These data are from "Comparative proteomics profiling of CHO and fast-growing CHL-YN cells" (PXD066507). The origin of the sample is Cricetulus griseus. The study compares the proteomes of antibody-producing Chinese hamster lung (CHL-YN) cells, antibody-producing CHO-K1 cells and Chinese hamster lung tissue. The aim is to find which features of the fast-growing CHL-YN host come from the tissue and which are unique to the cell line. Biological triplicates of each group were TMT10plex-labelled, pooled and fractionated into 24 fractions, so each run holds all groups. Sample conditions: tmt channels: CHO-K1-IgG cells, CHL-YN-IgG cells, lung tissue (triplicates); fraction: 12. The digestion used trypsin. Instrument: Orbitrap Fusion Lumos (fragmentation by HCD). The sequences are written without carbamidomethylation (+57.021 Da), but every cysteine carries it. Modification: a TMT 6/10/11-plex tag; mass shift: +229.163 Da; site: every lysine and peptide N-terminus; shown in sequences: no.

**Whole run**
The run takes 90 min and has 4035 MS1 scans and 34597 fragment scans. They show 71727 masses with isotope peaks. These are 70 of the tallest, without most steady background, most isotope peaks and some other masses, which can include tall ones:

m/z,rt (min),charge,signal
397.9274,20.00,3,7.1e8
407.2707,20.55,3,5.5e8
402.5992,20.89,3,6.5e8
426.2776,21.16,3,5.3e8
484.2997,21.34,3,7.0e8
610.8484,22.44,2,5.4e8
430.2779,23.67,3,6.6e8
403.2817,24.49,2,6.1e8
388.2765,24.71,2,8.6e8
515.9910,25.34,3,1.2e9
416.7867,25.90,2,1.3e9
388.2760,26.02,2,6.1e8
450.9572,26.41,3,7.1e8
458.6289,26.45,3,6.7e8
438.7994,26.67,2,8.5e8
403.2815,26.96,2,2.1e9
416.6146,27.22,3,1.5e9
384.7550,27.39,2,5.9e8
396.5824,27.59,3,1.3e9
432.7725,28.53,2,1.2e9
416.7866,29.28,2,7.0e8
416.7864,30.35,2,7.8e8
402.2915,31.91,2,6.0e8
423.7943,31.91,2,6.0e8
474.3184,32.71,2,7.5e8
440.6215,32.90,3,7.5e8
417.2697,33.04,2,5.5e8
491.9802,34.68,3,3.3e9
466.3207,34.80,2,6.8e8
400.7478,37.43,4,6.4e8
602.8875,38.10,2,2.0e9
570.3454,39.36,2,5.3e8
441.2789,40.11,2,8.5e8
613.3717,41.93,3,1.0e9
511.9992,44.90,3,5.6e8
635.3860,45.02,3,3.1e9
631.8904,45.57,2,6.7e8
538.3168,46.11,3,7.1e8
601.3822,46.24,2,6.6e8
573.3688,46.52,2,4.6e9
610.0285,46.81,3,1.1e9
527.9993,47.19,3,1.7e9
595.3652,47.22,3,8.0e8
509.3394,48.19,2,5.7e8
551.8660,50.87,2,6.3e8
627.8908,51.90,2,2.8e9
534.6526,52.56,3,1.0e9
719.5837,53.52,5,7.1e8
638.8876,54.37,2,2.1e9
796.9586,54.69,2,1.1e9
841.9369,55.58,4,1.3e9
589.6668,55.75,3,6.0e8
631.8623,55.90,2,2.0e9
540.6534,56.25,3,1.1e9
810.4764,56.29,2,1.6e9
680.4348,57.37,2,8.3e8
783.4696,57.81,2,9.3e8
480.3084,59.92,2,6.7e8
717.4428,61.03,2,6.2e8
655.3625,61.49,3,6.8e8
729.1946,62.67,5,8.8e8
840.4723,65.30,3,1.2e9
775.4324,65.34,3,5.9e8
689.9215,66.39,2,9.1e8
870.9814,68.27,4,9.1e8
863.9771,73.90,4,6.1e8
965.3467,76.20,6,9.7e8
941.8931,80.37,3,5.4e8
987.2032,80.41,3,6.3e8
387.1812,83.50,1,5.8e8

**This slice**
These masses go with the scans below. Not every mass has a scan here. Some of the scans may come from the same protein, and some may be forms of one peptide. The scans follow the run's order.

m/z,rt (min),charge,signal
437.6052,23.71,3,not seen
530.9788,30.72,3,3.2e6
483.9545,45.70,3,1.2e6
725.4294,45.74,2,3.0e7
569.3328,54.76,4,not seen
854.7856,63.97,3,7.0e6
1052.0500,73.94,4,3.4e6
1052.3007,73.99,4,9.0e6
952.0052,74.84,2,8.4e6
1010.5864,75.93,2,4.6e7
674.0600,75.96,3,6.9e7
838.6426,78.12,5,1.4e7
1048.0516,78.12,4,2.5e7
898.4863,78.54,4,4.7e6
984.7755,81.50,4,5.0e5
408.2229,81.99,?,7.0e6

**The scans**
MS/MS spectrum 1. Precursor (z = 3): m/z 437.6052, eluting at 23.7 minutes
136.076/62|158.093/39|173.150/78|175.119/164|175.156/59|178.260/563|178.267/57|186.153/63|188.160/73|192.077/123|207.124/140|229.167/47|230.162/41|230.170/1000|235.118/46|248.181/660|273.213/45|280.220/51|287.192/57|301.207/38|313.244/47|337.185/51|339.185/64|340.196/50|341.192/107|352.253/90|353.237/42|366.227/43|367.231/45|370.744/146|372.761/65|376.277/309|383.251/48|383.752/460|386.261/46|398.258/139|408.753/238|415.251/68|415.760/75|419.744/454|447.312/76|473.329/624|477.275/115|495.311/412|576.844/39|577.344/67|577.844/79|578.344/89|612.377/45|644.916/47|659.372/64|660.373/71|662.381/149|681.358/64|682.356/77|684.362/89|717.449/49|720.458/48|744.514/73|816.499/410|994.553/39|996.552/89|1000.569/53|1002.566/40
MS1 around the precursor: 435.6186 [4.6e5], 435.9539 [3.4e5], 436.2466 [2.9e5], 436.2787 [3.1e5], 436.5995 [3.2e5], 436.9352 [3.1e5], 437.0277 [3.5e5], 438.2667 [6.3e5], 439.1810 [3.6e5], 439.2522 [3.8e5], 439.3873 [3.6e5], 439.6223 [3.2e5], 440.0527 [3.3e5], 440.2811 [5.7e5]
Matched peaks: nothing assigned
Sequence: not identified

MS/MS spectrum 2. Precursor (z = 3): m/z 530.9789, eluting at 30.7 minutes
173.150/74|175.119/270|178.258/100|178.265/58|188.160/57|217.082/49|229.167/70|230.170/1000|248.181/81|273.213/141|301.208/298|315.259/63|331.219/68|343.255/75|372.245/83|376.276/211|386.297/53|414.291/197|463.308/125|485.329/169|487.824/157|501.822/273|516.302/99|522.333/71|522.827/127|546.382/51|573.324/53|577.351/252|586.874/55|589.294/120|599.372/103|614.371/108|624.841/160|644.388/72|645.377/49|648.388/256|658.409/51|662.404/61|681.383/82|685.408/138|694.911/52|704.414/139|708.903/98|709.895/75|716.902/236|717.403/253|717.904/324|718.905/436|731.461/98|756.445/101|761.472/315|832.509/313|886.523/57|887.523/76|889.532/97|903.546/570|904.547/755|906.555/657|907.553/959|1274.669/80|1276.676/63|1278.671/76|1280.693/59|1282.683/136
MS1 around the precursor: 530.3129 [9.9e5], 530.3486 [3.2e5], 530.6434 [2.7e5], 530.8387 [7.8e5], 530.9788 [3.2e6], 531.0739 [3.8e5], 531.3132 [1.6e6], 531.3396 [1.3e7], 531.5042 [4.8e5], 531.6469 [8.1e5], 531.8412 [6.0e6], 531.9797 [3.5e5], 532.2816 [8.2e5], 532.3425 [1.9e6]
Matched peaks: y1 +R 175.119 | y5 589.294 | y9^2 624.841 | b1 +L 343.255 | b4 +STN 645.377 | b5^2 +K 501.822 | b8^2 +PTS 644.388 | b9^2 +E 708.903 | a1 315.259 | intact tag 230.170
Sequence: LSTNKPTSER (confidence 0.90)
Protein: Kinetochore protein NDC80 (Ndc80, G3HXF9)

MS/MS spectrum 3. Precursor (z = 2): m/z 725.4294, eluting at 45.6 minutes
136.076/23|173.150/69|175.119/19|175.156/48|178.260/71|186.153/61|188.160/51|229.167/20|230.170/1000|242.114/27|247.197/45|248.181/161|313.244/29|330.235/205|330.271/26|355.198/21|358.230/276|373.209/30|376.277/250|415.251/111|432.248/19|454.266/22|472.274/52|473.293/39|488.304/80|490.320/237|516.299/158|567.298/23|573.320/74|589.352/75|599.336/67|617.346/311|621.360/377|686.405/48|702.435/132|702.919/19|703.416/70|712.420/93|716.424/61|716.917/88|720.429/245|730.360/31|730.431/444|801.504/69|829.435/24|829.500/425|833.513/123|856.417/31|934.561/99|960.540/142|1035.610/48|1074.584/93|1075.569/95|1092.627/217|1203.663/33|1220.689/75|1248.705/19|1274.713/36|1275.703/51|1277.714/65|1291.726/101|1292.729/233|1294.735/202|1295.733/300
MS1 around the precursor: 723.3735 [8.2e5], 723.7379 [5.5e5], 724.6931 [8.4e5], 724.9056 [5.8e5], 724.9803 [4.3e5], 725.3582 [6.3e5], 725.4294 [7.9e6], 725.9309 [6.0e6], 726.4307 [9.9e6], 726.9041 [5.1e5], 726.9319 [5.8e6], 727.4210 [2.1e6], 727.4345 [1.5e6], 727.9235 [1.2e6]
Matched peaks: y1 +K 376.277 | y2 +N 490.320 | y3 +M 621.360 | y4 +V 720.429 | y5 +L 833.513 | y6 +T 934.561 | y7 +T 1035.610 | y8 +G 1092.627 | b1 +Q 358.230 | b2 +G 415.251 | b3 +T 516.299 | b4 +T 617.346 | b5 +L 730.431 | b6 +V 829.500 | b7 +M 960.540 | b8 +N 1074.584 | y2-17 473.293 | b4-18 599.336 | b5-18 712.420 | a1 330.235 | a3 488.304 | a4 589.352 | a5 702.435 | a6 801.504 | prec-18^2 716.424 | prec-17^2 716.917 | GTTL internal 373.209 | intact tag 230.170
Sequence: QGTTLVMNK (confidence 0.99)
Protein: Glutathione synthetase (Gss, G3HAP7)

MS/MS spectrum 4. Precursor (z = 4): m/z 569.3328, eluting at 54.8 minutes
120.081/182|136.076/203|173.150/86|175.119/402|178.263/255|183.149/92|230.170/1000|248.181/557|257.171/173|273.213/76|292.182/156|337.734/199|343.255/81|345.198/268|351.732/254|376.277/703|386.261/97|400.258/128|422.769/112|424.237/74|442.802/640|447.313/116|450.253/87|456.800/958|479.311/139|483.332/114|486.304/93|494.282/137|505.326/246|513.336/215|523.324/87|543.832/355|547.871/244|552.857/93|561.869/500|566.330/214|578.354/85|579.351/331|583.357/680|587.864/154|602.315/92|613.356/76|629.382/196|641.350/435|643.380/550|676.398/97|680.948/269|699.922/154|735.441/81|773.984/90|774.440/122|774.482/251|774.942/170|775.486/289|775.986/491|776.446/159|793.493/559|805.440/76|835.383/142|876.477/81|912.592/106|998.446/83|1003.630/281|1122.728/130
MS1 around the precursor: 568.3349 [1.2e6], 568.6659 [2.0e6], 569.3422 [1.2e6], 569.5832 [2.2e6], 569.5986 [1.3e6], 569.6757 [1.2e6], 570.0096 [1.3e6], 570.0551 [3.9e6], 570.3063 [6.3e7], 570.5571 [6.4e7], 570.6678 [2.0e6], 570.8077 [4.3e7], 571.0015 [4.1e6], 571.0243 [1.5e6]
Matched peaks: y1 +K 376.277 | y2 +H 513.336 | y2^2 257.171 | y3 +Y 676.398 | y4 +E 805.440 | y5 +A 876.477 | b4^2 422.769 | b5^2 +I 479.311 | b6^2 +E 543.832 | b7^2 +A 579.351 | b8^2 +Q 643.380 | b9^2 +L 699.922 | b10^2 +A 735.441 | imm. Y 136.076 | intact tag 230.170
Sequence: GKEAIEAQLAEYHK (confidence 0.99)
Protein: Kinetochore protein NDC80 (Ndc80, G3HXF9)

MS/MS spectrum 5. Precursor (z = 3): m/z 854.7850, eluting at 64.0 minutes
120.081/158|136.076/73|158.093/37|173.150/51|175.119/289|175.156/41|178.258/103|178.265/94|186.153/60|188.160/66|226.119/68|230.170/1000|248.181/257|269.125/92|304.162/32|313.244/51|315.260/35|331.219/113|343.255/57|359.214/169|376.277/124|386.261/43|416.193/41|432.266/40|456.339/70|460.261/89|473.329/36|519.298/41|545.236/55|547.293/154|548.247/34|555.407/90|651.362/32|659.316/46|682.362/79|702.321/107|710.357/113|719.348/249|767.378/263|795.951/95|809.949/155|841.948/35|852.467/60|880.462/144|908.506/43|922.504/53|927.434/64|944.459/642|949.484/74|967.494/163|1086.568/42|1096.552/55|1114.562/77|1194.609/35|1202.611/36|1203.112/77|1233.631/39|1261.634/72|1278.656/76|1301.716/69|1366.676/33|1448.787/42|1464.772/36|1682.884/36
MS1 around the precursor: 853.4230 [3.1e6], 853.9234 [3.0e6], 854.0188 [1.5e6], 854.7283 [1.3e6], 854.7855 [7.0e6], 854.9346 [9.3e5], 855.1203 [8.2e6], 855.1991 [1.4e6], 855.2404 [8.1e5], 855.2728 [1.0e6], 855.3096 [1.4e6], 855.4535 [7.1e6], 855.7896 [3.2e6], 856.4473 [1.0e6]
Matched peaks: y1 +R 175.119 | y2 +E 304.162 | y3^2 +F 226.119 | y6 +PGN 719.348 | y8 +PQ 944.459 | y9 +K 1301.716 | y9^2 651.362 | y10 +F 1448.787 | y12 +SF 1682.884 | y12^2 841.948 | b1 +E 359.214 | b2 +T 460.261 | b3 +S 547.293 | b4 +Y 710.357 | b5 +G 767.378 | b6 +L 880.462 | b7 +S 967.494 | b8 +F 1114.562 | b9 +F 1261.634 | b10^2 +K 809.949 | b12^2 +PQ 922.504 | b17^2 1194.609 | y1-17 158.093 | y4-17 548.247 | y6-17 702.321 | y8-17 927.434 | b7-18 949.484 | b8-18 1096.552 | a1 331.219 | a2 432.266 | a3 519.298 | a4 682.362 | a6 852.467 | a8 1086.568 | a9 1233.631 | PGN internal 269.125 | PGNF internal 416.193 | PGNFE internal 545.236 | imm. F 120.081 | imm. Y 136.076 | intact tag 230.170
Sequence: ETSYGLSFFKPQPGNFER (confidence 0.99)
Protein: Sorting and assembly machinery component 50 homolog (A0A8C2MPX0)

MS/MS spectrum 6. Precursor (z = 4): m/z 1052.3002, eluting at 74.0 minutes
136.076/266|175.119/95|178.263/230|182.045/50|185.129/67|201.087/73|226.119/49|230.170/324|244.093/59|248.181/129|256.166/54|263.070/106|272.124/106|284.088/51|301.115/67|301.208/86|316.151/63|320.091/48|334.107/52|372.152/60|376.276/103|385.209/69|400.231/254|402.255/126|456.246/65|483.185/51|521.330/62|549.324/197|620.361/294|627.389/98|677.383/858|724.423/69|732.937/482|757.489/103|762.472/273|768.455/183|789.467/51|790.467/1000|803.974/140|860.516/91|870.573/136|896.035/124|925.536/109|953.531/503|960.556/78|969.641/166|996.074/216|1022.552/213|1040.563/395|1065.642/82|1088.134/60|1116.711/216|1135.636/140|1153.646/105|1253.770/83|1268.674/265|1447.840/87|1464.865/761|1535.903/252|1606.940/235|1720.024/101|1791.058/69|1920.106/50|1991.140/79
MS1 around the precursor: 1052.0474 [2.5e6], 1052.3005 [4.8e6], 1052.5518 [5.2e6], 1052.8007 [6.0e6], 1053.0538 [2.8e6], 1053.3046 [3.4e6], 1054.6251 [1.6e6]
Matched peaks: y1 +R 175.119 | y3 +PQ 400.231 | y4 +K 757.489 | y5 +L 870.573 | y6 +V 969.641 | y7 +F 1116.711 | y8 +H 1253.770 | y8^2 627.389 | y10 +PN 1464.865 | y10^2 732.937 | y11 +A 1535.903 | y11^2 768.455 | y12 +A 1606.940 | y12^2 803.974 | y13 +L 1720.024 | y13^2 860.516 | y14 +A 1791.058 | y14^2 896.035 | y15 +E 1920.106 | y15^2 960.556 | y16 +A 1991.140 | y16^2 996.074 | y18^2 +AI 1088.134 | b1 +A 301.208 | b2 +T 402.255 | b3 +F 549.324 | b4 +A 620.361 | b5 +G 677.383 | b6 +L 790.467 | b7 +Y 953.531 | b8 +S 1040.563 | b9 +L 1153.646 | b10 +D 1268.674 | y10-17 1447.840 | y10-17^2 724.423 | b8-18 1022.552 | b9-18 1135.636 | a3 521.330 | a6 762.472 | a7 925.536 | AI internal 185.129 | AE internal 201.087 | PQ internal 226.119 | DQ internal 244.093 | AIA internal 256.166 | DM(+15.99) internal 263.070 | AEA internal 272.124 | GDQ internal 301.115 | SLD internal 316.151 | DM(+15.99)G internal 320.091 | M(+15.99)GE internal 334.107 | GDQA internal 372.152 | AIAE internal 385.209 | imm. Y 136.076 | intact tag 230.170
Sequence: ATFAGLYSLDM(+15.99)GEEGDQAIAEALAAPNHFVLKPQR selected as M+1 (confidence 0.98)
Protein: Glutathione synthetase (Gss, G3HAP7)

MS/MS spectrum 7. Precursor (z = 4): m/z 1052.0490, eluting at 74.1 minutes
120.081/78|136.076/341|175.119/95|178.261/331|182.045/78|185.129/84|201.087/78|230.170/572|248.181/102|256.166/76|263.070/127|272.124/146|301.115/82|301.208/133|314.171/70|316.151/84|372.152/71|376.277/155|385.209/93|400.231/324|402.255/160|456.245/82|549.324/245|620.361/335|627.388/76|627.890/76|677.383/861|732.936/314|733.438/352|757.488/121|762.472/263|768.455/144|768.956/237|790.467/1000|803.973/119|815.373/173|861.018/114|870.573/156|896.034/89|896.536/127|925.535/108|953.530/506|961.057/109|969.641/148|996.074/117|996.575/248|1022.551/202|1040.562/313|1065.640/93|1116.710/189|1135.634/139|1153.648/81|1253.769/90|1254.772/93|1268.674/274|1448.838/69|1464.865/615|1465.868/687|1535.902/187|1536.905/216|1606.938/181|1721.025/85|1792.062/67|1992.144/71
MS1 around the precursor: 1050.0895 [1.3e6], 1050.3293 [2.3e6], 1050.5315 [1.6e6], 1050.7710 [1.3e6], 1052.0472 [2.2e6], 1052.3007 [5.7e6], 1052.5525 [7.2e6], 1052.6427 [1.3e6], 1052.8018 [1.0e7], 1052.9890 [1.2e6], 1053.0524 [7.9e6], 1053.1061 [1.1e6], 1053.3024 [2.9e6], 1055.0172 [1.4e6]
Matched peaks: y1 +R 175.119 | y3 +PQ 400.231 | y4 +K 757.488 | y5 +L 870.573 | y6 +V 969.641 | y7 +F 1116.710 | y8 +H 1253.769 | y8^2 627.388 | y10 +PN 1464.865 | y10^2 732.936 | y11 +A 1535.902 | y11^2 768.455 | y12 +A 1606.938 | y12^2 803.973 | y14^2 +AL 896.034 | y16^2 +AE 996.074 | b1 +A 301.208 | b2 +T 402.255 | b3 +F 549.324 | b4 +A 620.361 | b5 +G 677.383 | b6 +L 790.467 | b7 +Y 953.530 | b8 +S 1040.562 | b9 +L 1153.648 | b10 +D 1268.674 | b8-18 1022.551 | b9-18 1135.634 | a6 762.472 | a7 925.535 | AI internal 185.129 | AE internal 201.087 | AIA internal 256.166 | DM(+15.99) internal 263.070 | AEA internal 272.124 | GDQ internal 301.115 | IAE internal 314.171 | SLD internal 316.151 | GDQA internal 372.152 | AIAE internal 385.209 | imm. F 120.081 | imm. Y 136.076 | intact tag 230.170 | y8^2 isotope 627.890 | y10^2 isotope 733.438 | y11^2 isotope 768.956 | y14^2 isotope 896.536 | y16^2 isotope 996.575 | y8 isotope 1254.772 | y10 isotope 1465.868 | y11 isotope 1536.905
Sequence: ATFAGLYSLDM(+15.99)GEEGDQAIAEALAAPNHFVLKPQR (confidence 0.99)
Protein: Glutathione synthetase (Gss, G3HAP7)

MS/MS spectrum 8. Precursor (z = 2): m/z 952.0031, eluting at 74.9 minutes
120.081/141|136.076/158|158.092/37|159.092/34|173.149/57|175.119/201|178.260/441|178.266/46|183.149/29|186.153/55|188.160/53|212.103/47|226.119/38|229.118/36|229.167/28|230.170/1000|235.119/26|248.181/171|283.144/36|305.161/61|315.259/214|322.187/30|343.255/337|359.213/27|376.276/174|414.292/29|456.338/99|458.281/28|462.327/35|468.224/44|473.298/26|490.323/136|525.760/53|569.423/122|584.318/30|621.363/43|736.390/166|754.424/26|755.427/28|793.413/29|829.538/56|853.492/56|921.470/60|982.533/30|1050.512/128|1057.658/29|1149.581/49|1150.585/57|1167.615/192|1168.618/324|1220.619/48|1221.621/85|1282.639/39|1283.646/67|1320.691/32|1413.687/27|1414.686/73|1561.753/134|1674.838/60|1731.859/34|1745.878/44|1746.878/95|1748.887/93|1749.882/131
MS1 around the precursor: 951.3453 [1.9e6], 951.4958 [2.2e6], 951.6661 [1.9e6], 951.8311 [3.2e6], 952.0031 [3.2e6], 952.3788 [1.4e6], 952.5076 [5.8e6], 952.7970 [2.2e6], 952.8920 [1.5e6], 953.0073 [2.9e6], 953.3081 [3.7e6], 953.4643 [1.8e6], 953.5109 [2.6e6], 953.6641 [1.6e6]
Matched peaks: y1 +R 175.119 | y2 +F 322.187 | y4 +VY 584.318 | y6 +AV 754.424 | y7 +V 853.492 | y8 +E 982.533 | y10 +GQ 1167.615 | y11 +D 1282.639 | y12 +M 1413.687 | b1 +L 343.255 | b2 +F 490.323 | b3 +M 621.363 | b4 +D 736.390 | b5 +G 793.413 | b6 +Q 921.470 | b7 +E 1050.512 | b8 +V 1149.581 | b9 +A 1220.619 | y1-17 158.092 | y2-17 305.161 | y3-17 468.224 | y10-17 1150.585 | a1 315.259 | a2 462.327 | imm. F 120.081 | imm. Y 136.076 | intact tag 230.170
Sequence: LFMDGQEVAVVYFR (confidence 0.99)
Protein: Glutathione synthetase (Gss, G3HAP7)

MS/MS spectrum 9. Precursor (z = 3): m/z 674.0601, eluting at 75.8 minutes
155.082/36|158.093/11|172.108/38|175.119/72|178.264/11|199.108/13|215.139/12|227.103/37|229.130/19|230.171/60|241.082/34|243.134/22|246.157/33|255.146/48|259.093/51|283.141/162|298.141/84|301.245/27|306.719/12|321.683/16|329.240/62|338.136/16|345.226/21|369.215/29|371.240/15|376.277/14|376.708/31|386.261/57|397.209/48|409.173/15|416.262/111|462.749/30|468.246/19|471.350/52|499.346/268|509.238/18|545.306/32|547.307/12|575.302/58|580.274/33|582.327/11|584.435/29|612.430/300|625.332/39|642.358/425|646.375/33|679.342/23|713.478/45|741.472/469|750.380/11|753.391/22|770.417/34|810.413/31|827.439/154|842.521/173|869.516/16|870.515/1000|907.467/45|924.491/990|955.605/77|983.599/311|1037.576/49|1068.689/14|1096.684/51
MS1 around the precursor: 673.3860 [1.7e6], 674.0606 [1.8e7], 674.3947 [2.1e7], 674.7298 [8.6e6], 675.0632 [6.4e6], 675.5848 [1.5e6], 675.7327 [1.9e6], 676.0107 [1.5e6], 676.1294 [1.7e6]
Matched peaks: y1 +R 175.119 | y2 +A 246.157 | y3 +V 345.226 | y4 +A 416.262 | y5 +E 545.306 | y6 +P 642.358 | y6^2 321.683 | y7 +Q 770.417 | y8 +G 827.439 | y9 +P 924.491 | y9^2 462.749 | y10 +L 1037.576 | b1 +V 329.240 | b2 +G 386.261 | b3 +L 499.346 | b4 +L 612.430 | b5 +E 741.472 | b6 +E 870.515 | b7 +L 983.599 | b8 +L 1096.684 | y1-17 158.093 | y2-17 229.130 | y6-17 625.332 | y7-17 753.391 | y7-18^2 376.708 | y8-17 810.413 | y9-17 907.467 | a1 301.245 | a3 471.350 | a4 584.435 | a5 713.478 | a6 842.521 | a7 955.605 | a8 1068.689 | PG internal 155.082 | PE-28 internal 199.108 | LE-28 internal 215.139 | PE internal 227.103 | EE-18 internal 241.082 | LE internal 243.134 | EE internal 259.093 | PGQ internal 283.141 | PEA internal 298.141 | PEAV internal 397.209 | PEAVA internal 468.246 | PGQPE internal 509.238 | PGQPEA internal 580.274 | intact tag 230.171
Sequence: VGLLEELLPGQPEAVAR (confidence 0.99)
Protein: Glutathione synthetase (Gss, G3HAP7)

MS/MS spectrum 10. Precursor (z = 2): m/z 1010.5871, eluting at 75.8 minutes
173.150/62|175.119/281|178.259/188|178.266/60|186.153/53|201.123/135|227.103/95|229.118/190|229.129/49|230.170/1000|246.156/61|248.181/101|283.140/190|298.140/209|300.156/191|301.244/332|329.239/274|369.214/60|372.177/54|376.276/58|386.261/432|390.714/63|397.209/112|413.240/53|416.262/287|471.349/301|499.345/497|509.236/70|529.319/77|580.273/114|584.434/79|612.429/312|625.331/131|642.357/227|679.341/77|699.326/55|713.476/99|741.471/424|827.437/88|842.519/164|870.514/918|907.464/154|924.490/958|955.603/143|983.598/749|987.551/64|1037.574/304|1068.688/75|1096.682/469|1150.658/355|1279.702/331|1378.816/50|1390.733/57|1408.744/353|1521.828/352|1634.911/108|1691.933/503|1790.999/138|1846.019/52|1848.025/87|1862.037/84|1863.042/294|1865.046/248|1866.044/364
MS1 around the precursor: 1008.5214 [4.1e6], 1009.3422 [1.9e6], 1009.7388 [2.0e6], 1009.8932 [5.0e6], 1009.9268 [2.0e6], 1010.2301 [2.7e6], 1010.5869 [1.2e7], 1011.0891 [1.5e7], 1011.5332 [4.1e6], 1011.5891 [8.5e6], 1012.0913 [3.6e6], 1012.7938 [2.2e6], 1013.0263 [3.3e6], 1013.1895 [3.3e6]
Same neutral mass as scan 9, in a different charge state and at about the same time. Recurring here: that scan's b8, y1, y2, y4, y6, y8, y9 and y10.
Matched peaks: y1 +R 175.119 | y2 +A 246.156 | y4 +AV 416.262 | y6 +PE 642.357 | y8 +GQ 827.437 | y9 +P 924.490 | y10 +L 1037.574 | y11 +L 1150.658 | y12 +E 1279.702 | y13 +E 1408.744 | y14 +L 1521.828 | y15 +L 1634.911 | y16 +G 1691.933 | b1 +V 329.239 | b2 +G 386.261 | b3 +L 499.345 | b4 +L 612.429 | b5 +E 741.471 | b6 +E 870.514 | b7 +L 983.598 | b8 +L 1096.682 | b11 +PGQ 1378.816 | y2-17 229.129 | y6-17 625.331 | y9-17 907.464 | y13-18 1390.733 | a1 301.244 | a3 471.349 | a4 584.434 | a5 713.476 | a6 842.519 | a7 955.603 | a8 1068.688 | PE internal 227.103 | PGQ internal 283.140 | PEA internal 298.140 | EAV internal 300.156 | LEE internal 372.177 | PEAV internal 397.209 | GLLE internal 413.240 | PGQPE internal 509.236 | PGQPEA internal 580.273 | intact tag 230.170
Sequence: VGLLEELLPGQPEAVAR (confidence 0.99)
Protein: Glutathione synthetase (Gss, G3HAP7)

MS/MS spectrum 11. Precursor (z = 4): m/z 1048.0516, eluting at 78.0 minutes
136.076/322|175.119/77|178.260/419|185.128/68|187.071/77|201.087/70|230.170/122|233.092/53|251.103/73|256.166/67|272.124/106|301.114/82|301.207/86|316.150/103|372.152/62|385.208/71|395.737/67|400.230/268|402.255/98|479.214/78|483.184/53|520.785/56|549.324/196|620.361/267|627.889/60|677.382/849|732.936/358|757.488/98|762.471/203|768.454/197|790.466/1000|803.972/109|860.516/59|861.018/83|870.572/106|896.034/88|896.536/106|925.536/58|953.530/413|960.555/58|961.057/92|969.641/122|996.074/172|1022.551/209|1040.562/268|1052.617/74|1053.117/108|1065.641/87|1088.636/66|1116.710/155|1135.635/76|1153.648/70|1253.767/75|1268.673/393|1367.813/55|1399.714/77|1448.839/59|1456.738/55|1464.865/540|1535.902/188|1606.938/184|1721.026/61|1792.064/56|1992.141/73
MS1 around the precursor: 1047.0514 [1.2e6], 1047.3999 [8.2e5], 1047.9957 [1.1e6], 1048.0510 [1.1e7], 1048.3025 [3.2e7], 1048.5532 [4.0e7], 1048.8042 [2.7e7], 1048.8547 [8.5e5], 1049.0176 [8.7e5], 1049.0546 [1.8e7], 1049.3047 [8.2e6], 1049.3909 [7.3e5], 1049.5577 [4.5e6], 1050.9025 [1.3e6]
Relative to scan 7, the neutral mass is about 15.99 Da lighter. The peaks in common include that scan's y10, y10^2, y11, y11^2, y12, y12^2, y14^2 and y16^2.
Matched peaks: y1 +R 175.119 | y3 +PQ 400.230 | y4 +K 757.488 | y5 +L 870.572 | y6 +V 969.641 | y7 +F 1116.710 | y8 +H 1253.767 | y9 +N 1367.813 | y10 +P 1464.865 | y10^2 732.936 | y11 +A 1535.902 | y11^2 768.454 | y12 +A 1606.938 | y12^2 803.972 | y13^2 +L 860.516 | y14^2 +A 896.034 | y15^2 +E 960.555 | y16^2 +A 996.074 | y17^2 +I 1052.617 | b1 +A 301.207 | b2 +T 402.255 | b3 +F 549.324 | b4 +A 620.361 | b5 +G 677.382 | b6 +L 790.466 | b7 +Y 953.530 | b8 +S 1040.562 | b9 +L 1153.648 | b10 +D 1268.673 | b11 +M 1399.714 | b12 +G 1456.738 | b8-18 1022.551 | b9-18 1135.635 | a6 762.471 | a7 925.536 | AI internal 185.128 | GE internal 187.071 | AE internal 201.087 | YS-18 internal 233.092 | YS internal 251.103 | AIA internal 256.166 | AEA internal 272.124 | GDQ internal 301.114 | SLD internal 316.150 | GDQA internal 372.152 | AIAE internal 385.208 | YSLD internal 479.214 | imm. Y 136.076 | intact tag 230.170 | y13^2 isotope 861.018 | y14^2 isotope 896.536 | y15^2 isotope 961.057 | y17^2 isotope 1053.117
Sequence: ATFAGLYSLDMGEEGDQAIAEALAAPNHFVLKPQR (confidence 0.99)
Protein: Glutathione synthetase (Gss, G3HAP7)

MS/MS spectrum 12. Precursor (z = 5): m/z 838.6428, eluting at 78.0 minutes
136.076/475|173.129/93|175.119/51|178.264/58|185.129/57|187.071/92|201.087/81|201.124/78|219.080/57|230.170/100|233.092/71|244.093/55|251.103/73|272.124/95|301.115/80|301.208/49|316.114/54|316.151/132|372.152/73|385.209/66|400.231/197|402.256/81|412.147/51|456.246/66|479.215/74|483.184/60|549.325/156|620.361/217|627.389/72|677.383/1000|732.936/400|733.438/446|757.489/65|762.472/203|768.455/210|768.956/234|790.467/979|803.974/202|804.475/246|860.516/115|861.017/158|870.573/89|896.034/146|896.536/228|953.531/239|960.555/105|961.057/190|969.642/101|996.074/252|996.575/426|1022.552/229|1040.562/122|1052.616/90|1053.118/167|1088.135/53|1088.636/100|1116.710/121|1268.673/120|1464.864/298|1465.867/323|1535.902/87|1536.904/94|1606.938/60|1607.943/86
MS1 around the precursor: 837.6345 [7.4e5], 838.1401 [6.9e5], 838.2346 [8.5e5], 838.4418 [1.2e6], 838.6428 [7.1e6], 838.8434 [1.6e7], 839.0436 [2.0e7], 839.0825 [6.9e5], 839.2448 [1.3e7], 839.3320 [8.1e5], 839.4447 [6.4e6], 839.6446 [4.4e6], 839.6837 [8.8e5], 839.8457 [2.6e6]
The same neutral mass as scan 11, in a different charge state and at about the same time. Recurring here: that scan's y11^2, y12, y12^2, y13^2, y14^2, y15^2, y16^2 and y17^2.
Matched peaks: y1 +R 175.119 | y3 +PQ 400.231 | y4 +K 757.489 | y5 +L 870.573 | y6 +V 969.642 | y7 +F 1116.710 | y8^2 +H 627.389 | y10 +PN 1464.864 | y10^2 732.936 | y11 +A 1535.902 | y11^2 768.455 | y12 +A 1606.938 | y12^2 803.974 | y13^2 +L 860.516 | y14^2 +A 896.034 | y15^2 +E 960.555 | y16^2 +A 996.074 | y17^2 +I 1052.616 | y18^2 +A 1088.135 | b1 +A 301.208 | b2 +T 402.256 | b3 +F 549.325 | b4 +A 620.361 | b5 +G 677.383 | b6 +L 790.467 | b7 +Y 953.531 | b8 +S 1040.562 | b10 +LD 1268.673 | b8-18 1022.552 | a6 762.472 | SL-28 internal 173.129 | AI internal 185.129 | GE internal 187.071 | AE internal 201.087 | SL internal 201.124 | YS-18 internal 233.092 | DQ internal 244.093 | YS internal 251.103 | AEA internal 272.124 | GDQ internal 301.115 | GEE internal 316.114 | SLD internal 316.151 | GDQA internal 372.152 | AIAE internal 385.209 | YSLD internal 479.215 | imm. Y 136.076 | intact tag 230.170 | y10^2 isotope 733.438 | y11^2 isotope 768.956 | y12^2 isotope 804.475 | y13^2 isotope 861.017 | y14^2 isotope 896.536 | y15^2 isotope 961.057 | y16^2 isotope 996.575 | y17^2 isotope 1053.118 | y18^2 isotope 1088.636 | y10 isotope 1465.867 | y11 isotope 1536.904 | y12 isotope 1607.943
Sequence: ATFAGLYSLDMGEEGDQAIAEALAAPNHFVLKPQR (confidence 0.99)
Protein: Glutathione synthetase (Gss, G3HAP7)

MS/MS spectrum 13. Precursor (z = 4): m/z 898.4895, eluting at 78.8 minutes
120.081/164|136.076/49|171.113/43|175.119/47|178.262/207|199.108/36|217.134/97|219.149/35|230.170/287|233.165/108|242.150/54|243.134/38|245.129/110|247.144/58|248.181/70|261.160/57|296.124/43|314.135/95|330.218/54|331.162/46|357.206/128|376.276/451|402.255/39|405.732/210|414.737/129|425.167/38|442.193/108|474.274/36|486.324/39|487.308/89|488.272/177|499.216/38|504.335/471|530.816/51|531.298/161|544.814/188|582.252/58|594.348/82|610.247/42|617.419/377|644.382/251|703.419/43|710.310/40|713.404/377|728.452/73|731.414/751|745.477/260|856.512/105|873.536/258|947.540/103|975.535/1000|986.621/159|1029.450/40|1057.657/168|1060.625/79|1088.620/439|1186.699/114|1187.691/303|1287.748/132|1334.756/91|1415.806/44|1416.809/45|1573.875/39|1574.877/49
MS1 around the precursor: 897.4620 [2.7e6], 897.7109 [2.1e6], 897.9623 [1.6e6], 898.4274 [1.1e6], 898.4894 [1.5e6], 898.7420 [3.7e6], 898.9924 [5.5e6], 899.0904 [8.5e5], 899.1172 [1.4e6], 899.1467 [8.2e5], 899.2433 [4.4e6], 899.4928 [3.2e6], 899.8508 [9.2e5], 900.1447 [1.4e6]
Matched peaks: y1 +K 376.276 | y2 +Q 504.335 | y3 +L 617.419 | y4 +Q 745.477 | y5 +Q 873.536 | y6 +L 986.621 | y7 +A 1057.657 | y8 +E 1186.699 | y9 +T 1287.748 | y10 +Q 1415.806 | y12 +GT 1573.875 | b2 +TA 402.255 | b3 +E 531.298 | b4 +L 644.382 | b5 +S 731.414 | b7 +PF 975.535 | b8 +I 1088.620 | b9 +V 1187.691 | b10 +F 1334.756 | y2-18 486.324 | y2-17 487.308 | y4-17 728.452 | y5-17 856.512 | b5-18 713.404 | a5 703.419 | a7 947.540 | a8 1060.625 | PT-28 internal 171.113 | PT internal 199.108 | PF-28 internal 217.134 | VF-28 internal 219.149 | FI-28 internal 233.165 | LQ internal 242.150 | EL internal 243.134 | PF internal 245.129 | VF internal 247.144 | FI internal 261.160 | PTD-18 internal 296.124 | PTD internal 314.135 | TQT internal 331.162 | PTDQ internal 442.193 | PTDQG internal 499.216 | imm. F 120.081 | intact tag 230.170 | y10 isotope 1416.809 | y12 isotope 1574.877
Sequence: TAELSPFIVFIEPTDQGTQTEALQQLQK (confidence 0.99)
Protein: 55 kDa erythrocyte membrane protein (Mpp1, G3HV90)

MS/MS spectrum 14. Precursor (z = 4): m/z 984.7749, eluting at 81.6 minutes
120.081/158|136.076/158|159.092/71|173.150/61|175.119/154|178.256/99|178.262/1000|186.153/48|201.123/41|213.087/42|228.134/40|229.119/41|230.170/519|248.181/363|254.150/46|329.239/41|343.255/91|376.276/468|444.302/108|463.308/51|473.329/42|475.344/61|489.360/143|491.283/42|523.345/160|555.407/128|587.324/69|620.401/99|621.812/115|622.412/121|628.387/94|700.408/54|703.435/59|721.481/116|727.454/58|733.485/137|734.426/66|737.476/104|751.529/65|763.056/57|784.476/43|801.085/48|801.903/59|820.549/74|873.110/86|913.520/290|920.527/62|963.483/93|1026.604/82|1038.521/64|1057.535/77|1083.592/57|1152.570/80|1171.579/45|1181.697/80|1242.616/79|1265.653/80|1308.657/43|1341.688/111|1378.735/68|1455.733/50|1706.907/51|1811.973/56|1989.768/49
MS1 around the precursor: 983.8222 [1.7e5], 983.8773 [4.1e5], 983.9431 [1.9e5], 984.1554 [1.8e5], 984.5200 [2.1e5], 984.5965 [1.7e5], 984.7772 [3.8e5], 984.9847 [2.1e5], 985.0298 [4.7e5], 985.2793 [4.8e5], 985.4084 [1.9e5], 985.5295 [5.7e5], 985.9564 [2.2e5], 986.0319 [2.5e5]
Matched peaks: y1 +R 175.119 | y8 1038.521 | y9 +N 1152.570 | y10 +L 1265.653 | y11 +I 1378.735 | y15 1706.907 | y28^2 1455.733 | b4 628.387 | b5 +V 727.454 | b6 +G 784.476 | b7 +E 913.520 | b8 +I 1026.604 | imm. F 120.081 | imm. Y 136.076 | intact tag 230.170
Sequence: AVLDVGEIGTEAAAATGIMMVGSALILNPLEVYFDR (confidence 0.90)
Protein: Serine protease inhibitor A3N (LOC100763955, A0A3L7HN55)

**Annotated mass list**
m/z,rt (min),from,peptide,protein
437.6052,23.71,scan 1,unlabelled,-
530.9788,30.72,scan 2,LSTNKPTSER,Ndc80
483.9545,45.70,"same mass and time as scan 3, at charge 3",QGTTLVMNK,Gss
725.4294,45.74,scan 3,QGTTLVMNK,Gss
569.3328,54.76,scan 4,GKEAIEAQLAEYHK,Ndc80
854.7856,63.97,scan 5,ETSYGLSFFKPQPGNFER,Sorting and assembly machinery component 50 homolog (A0A8C2MPX0)
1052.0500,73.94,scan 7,ATFAGLYSLDM(+15.99)GEEGDQAIAEALAAPNHFVLKPQR,Gss
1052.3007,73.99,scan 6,ATFAGLYSLDM(+15.99)GEEGDQAIAEALAAPNHFVLKPQR selected as M+1,Gss
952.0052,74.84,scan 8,LFMDGQEVAVVYFR,Gss
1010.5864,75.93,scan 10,VGLLEELLPGQPEAVAR,Gss
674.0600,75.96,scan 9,VGLLEELLPGQPEAVAR,Gss
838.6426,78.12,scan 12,ATFAGLYSLDMGEEGDQAIAEALAAPNHFVLKPQR,Gss
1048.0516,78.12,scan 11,ATFAGLYSLDMGEEGDQAIAEALAAPNHFVLKPQR,Gss
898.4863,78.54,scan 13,TAELSPFIVFIEPTDQGTQTEALQQLQK,Mpp1
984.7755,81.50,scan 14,AVLDVGEIGTEAAAATGIMMVGSALILNPLEVYFDR,Serine protease inhibitor A3N (A0A3L7HN55)
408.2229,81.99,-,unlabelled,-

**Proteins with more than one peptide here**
- Scans 2 and 4: 2 peptides of Kinetochore protein NDC80 (Ndc80, G3HXF9). These scans cover residues 43-52 and 404-417 of its 645 residues.
- Scans 3, 6, 7, 8, 9, 10, 11 and 12: 4 peptides of Glutathione synthetase (Gss, G3HAP7). These scans cover residues 254-267, 314-330, 333-367 and 435-443 of its 474 residues.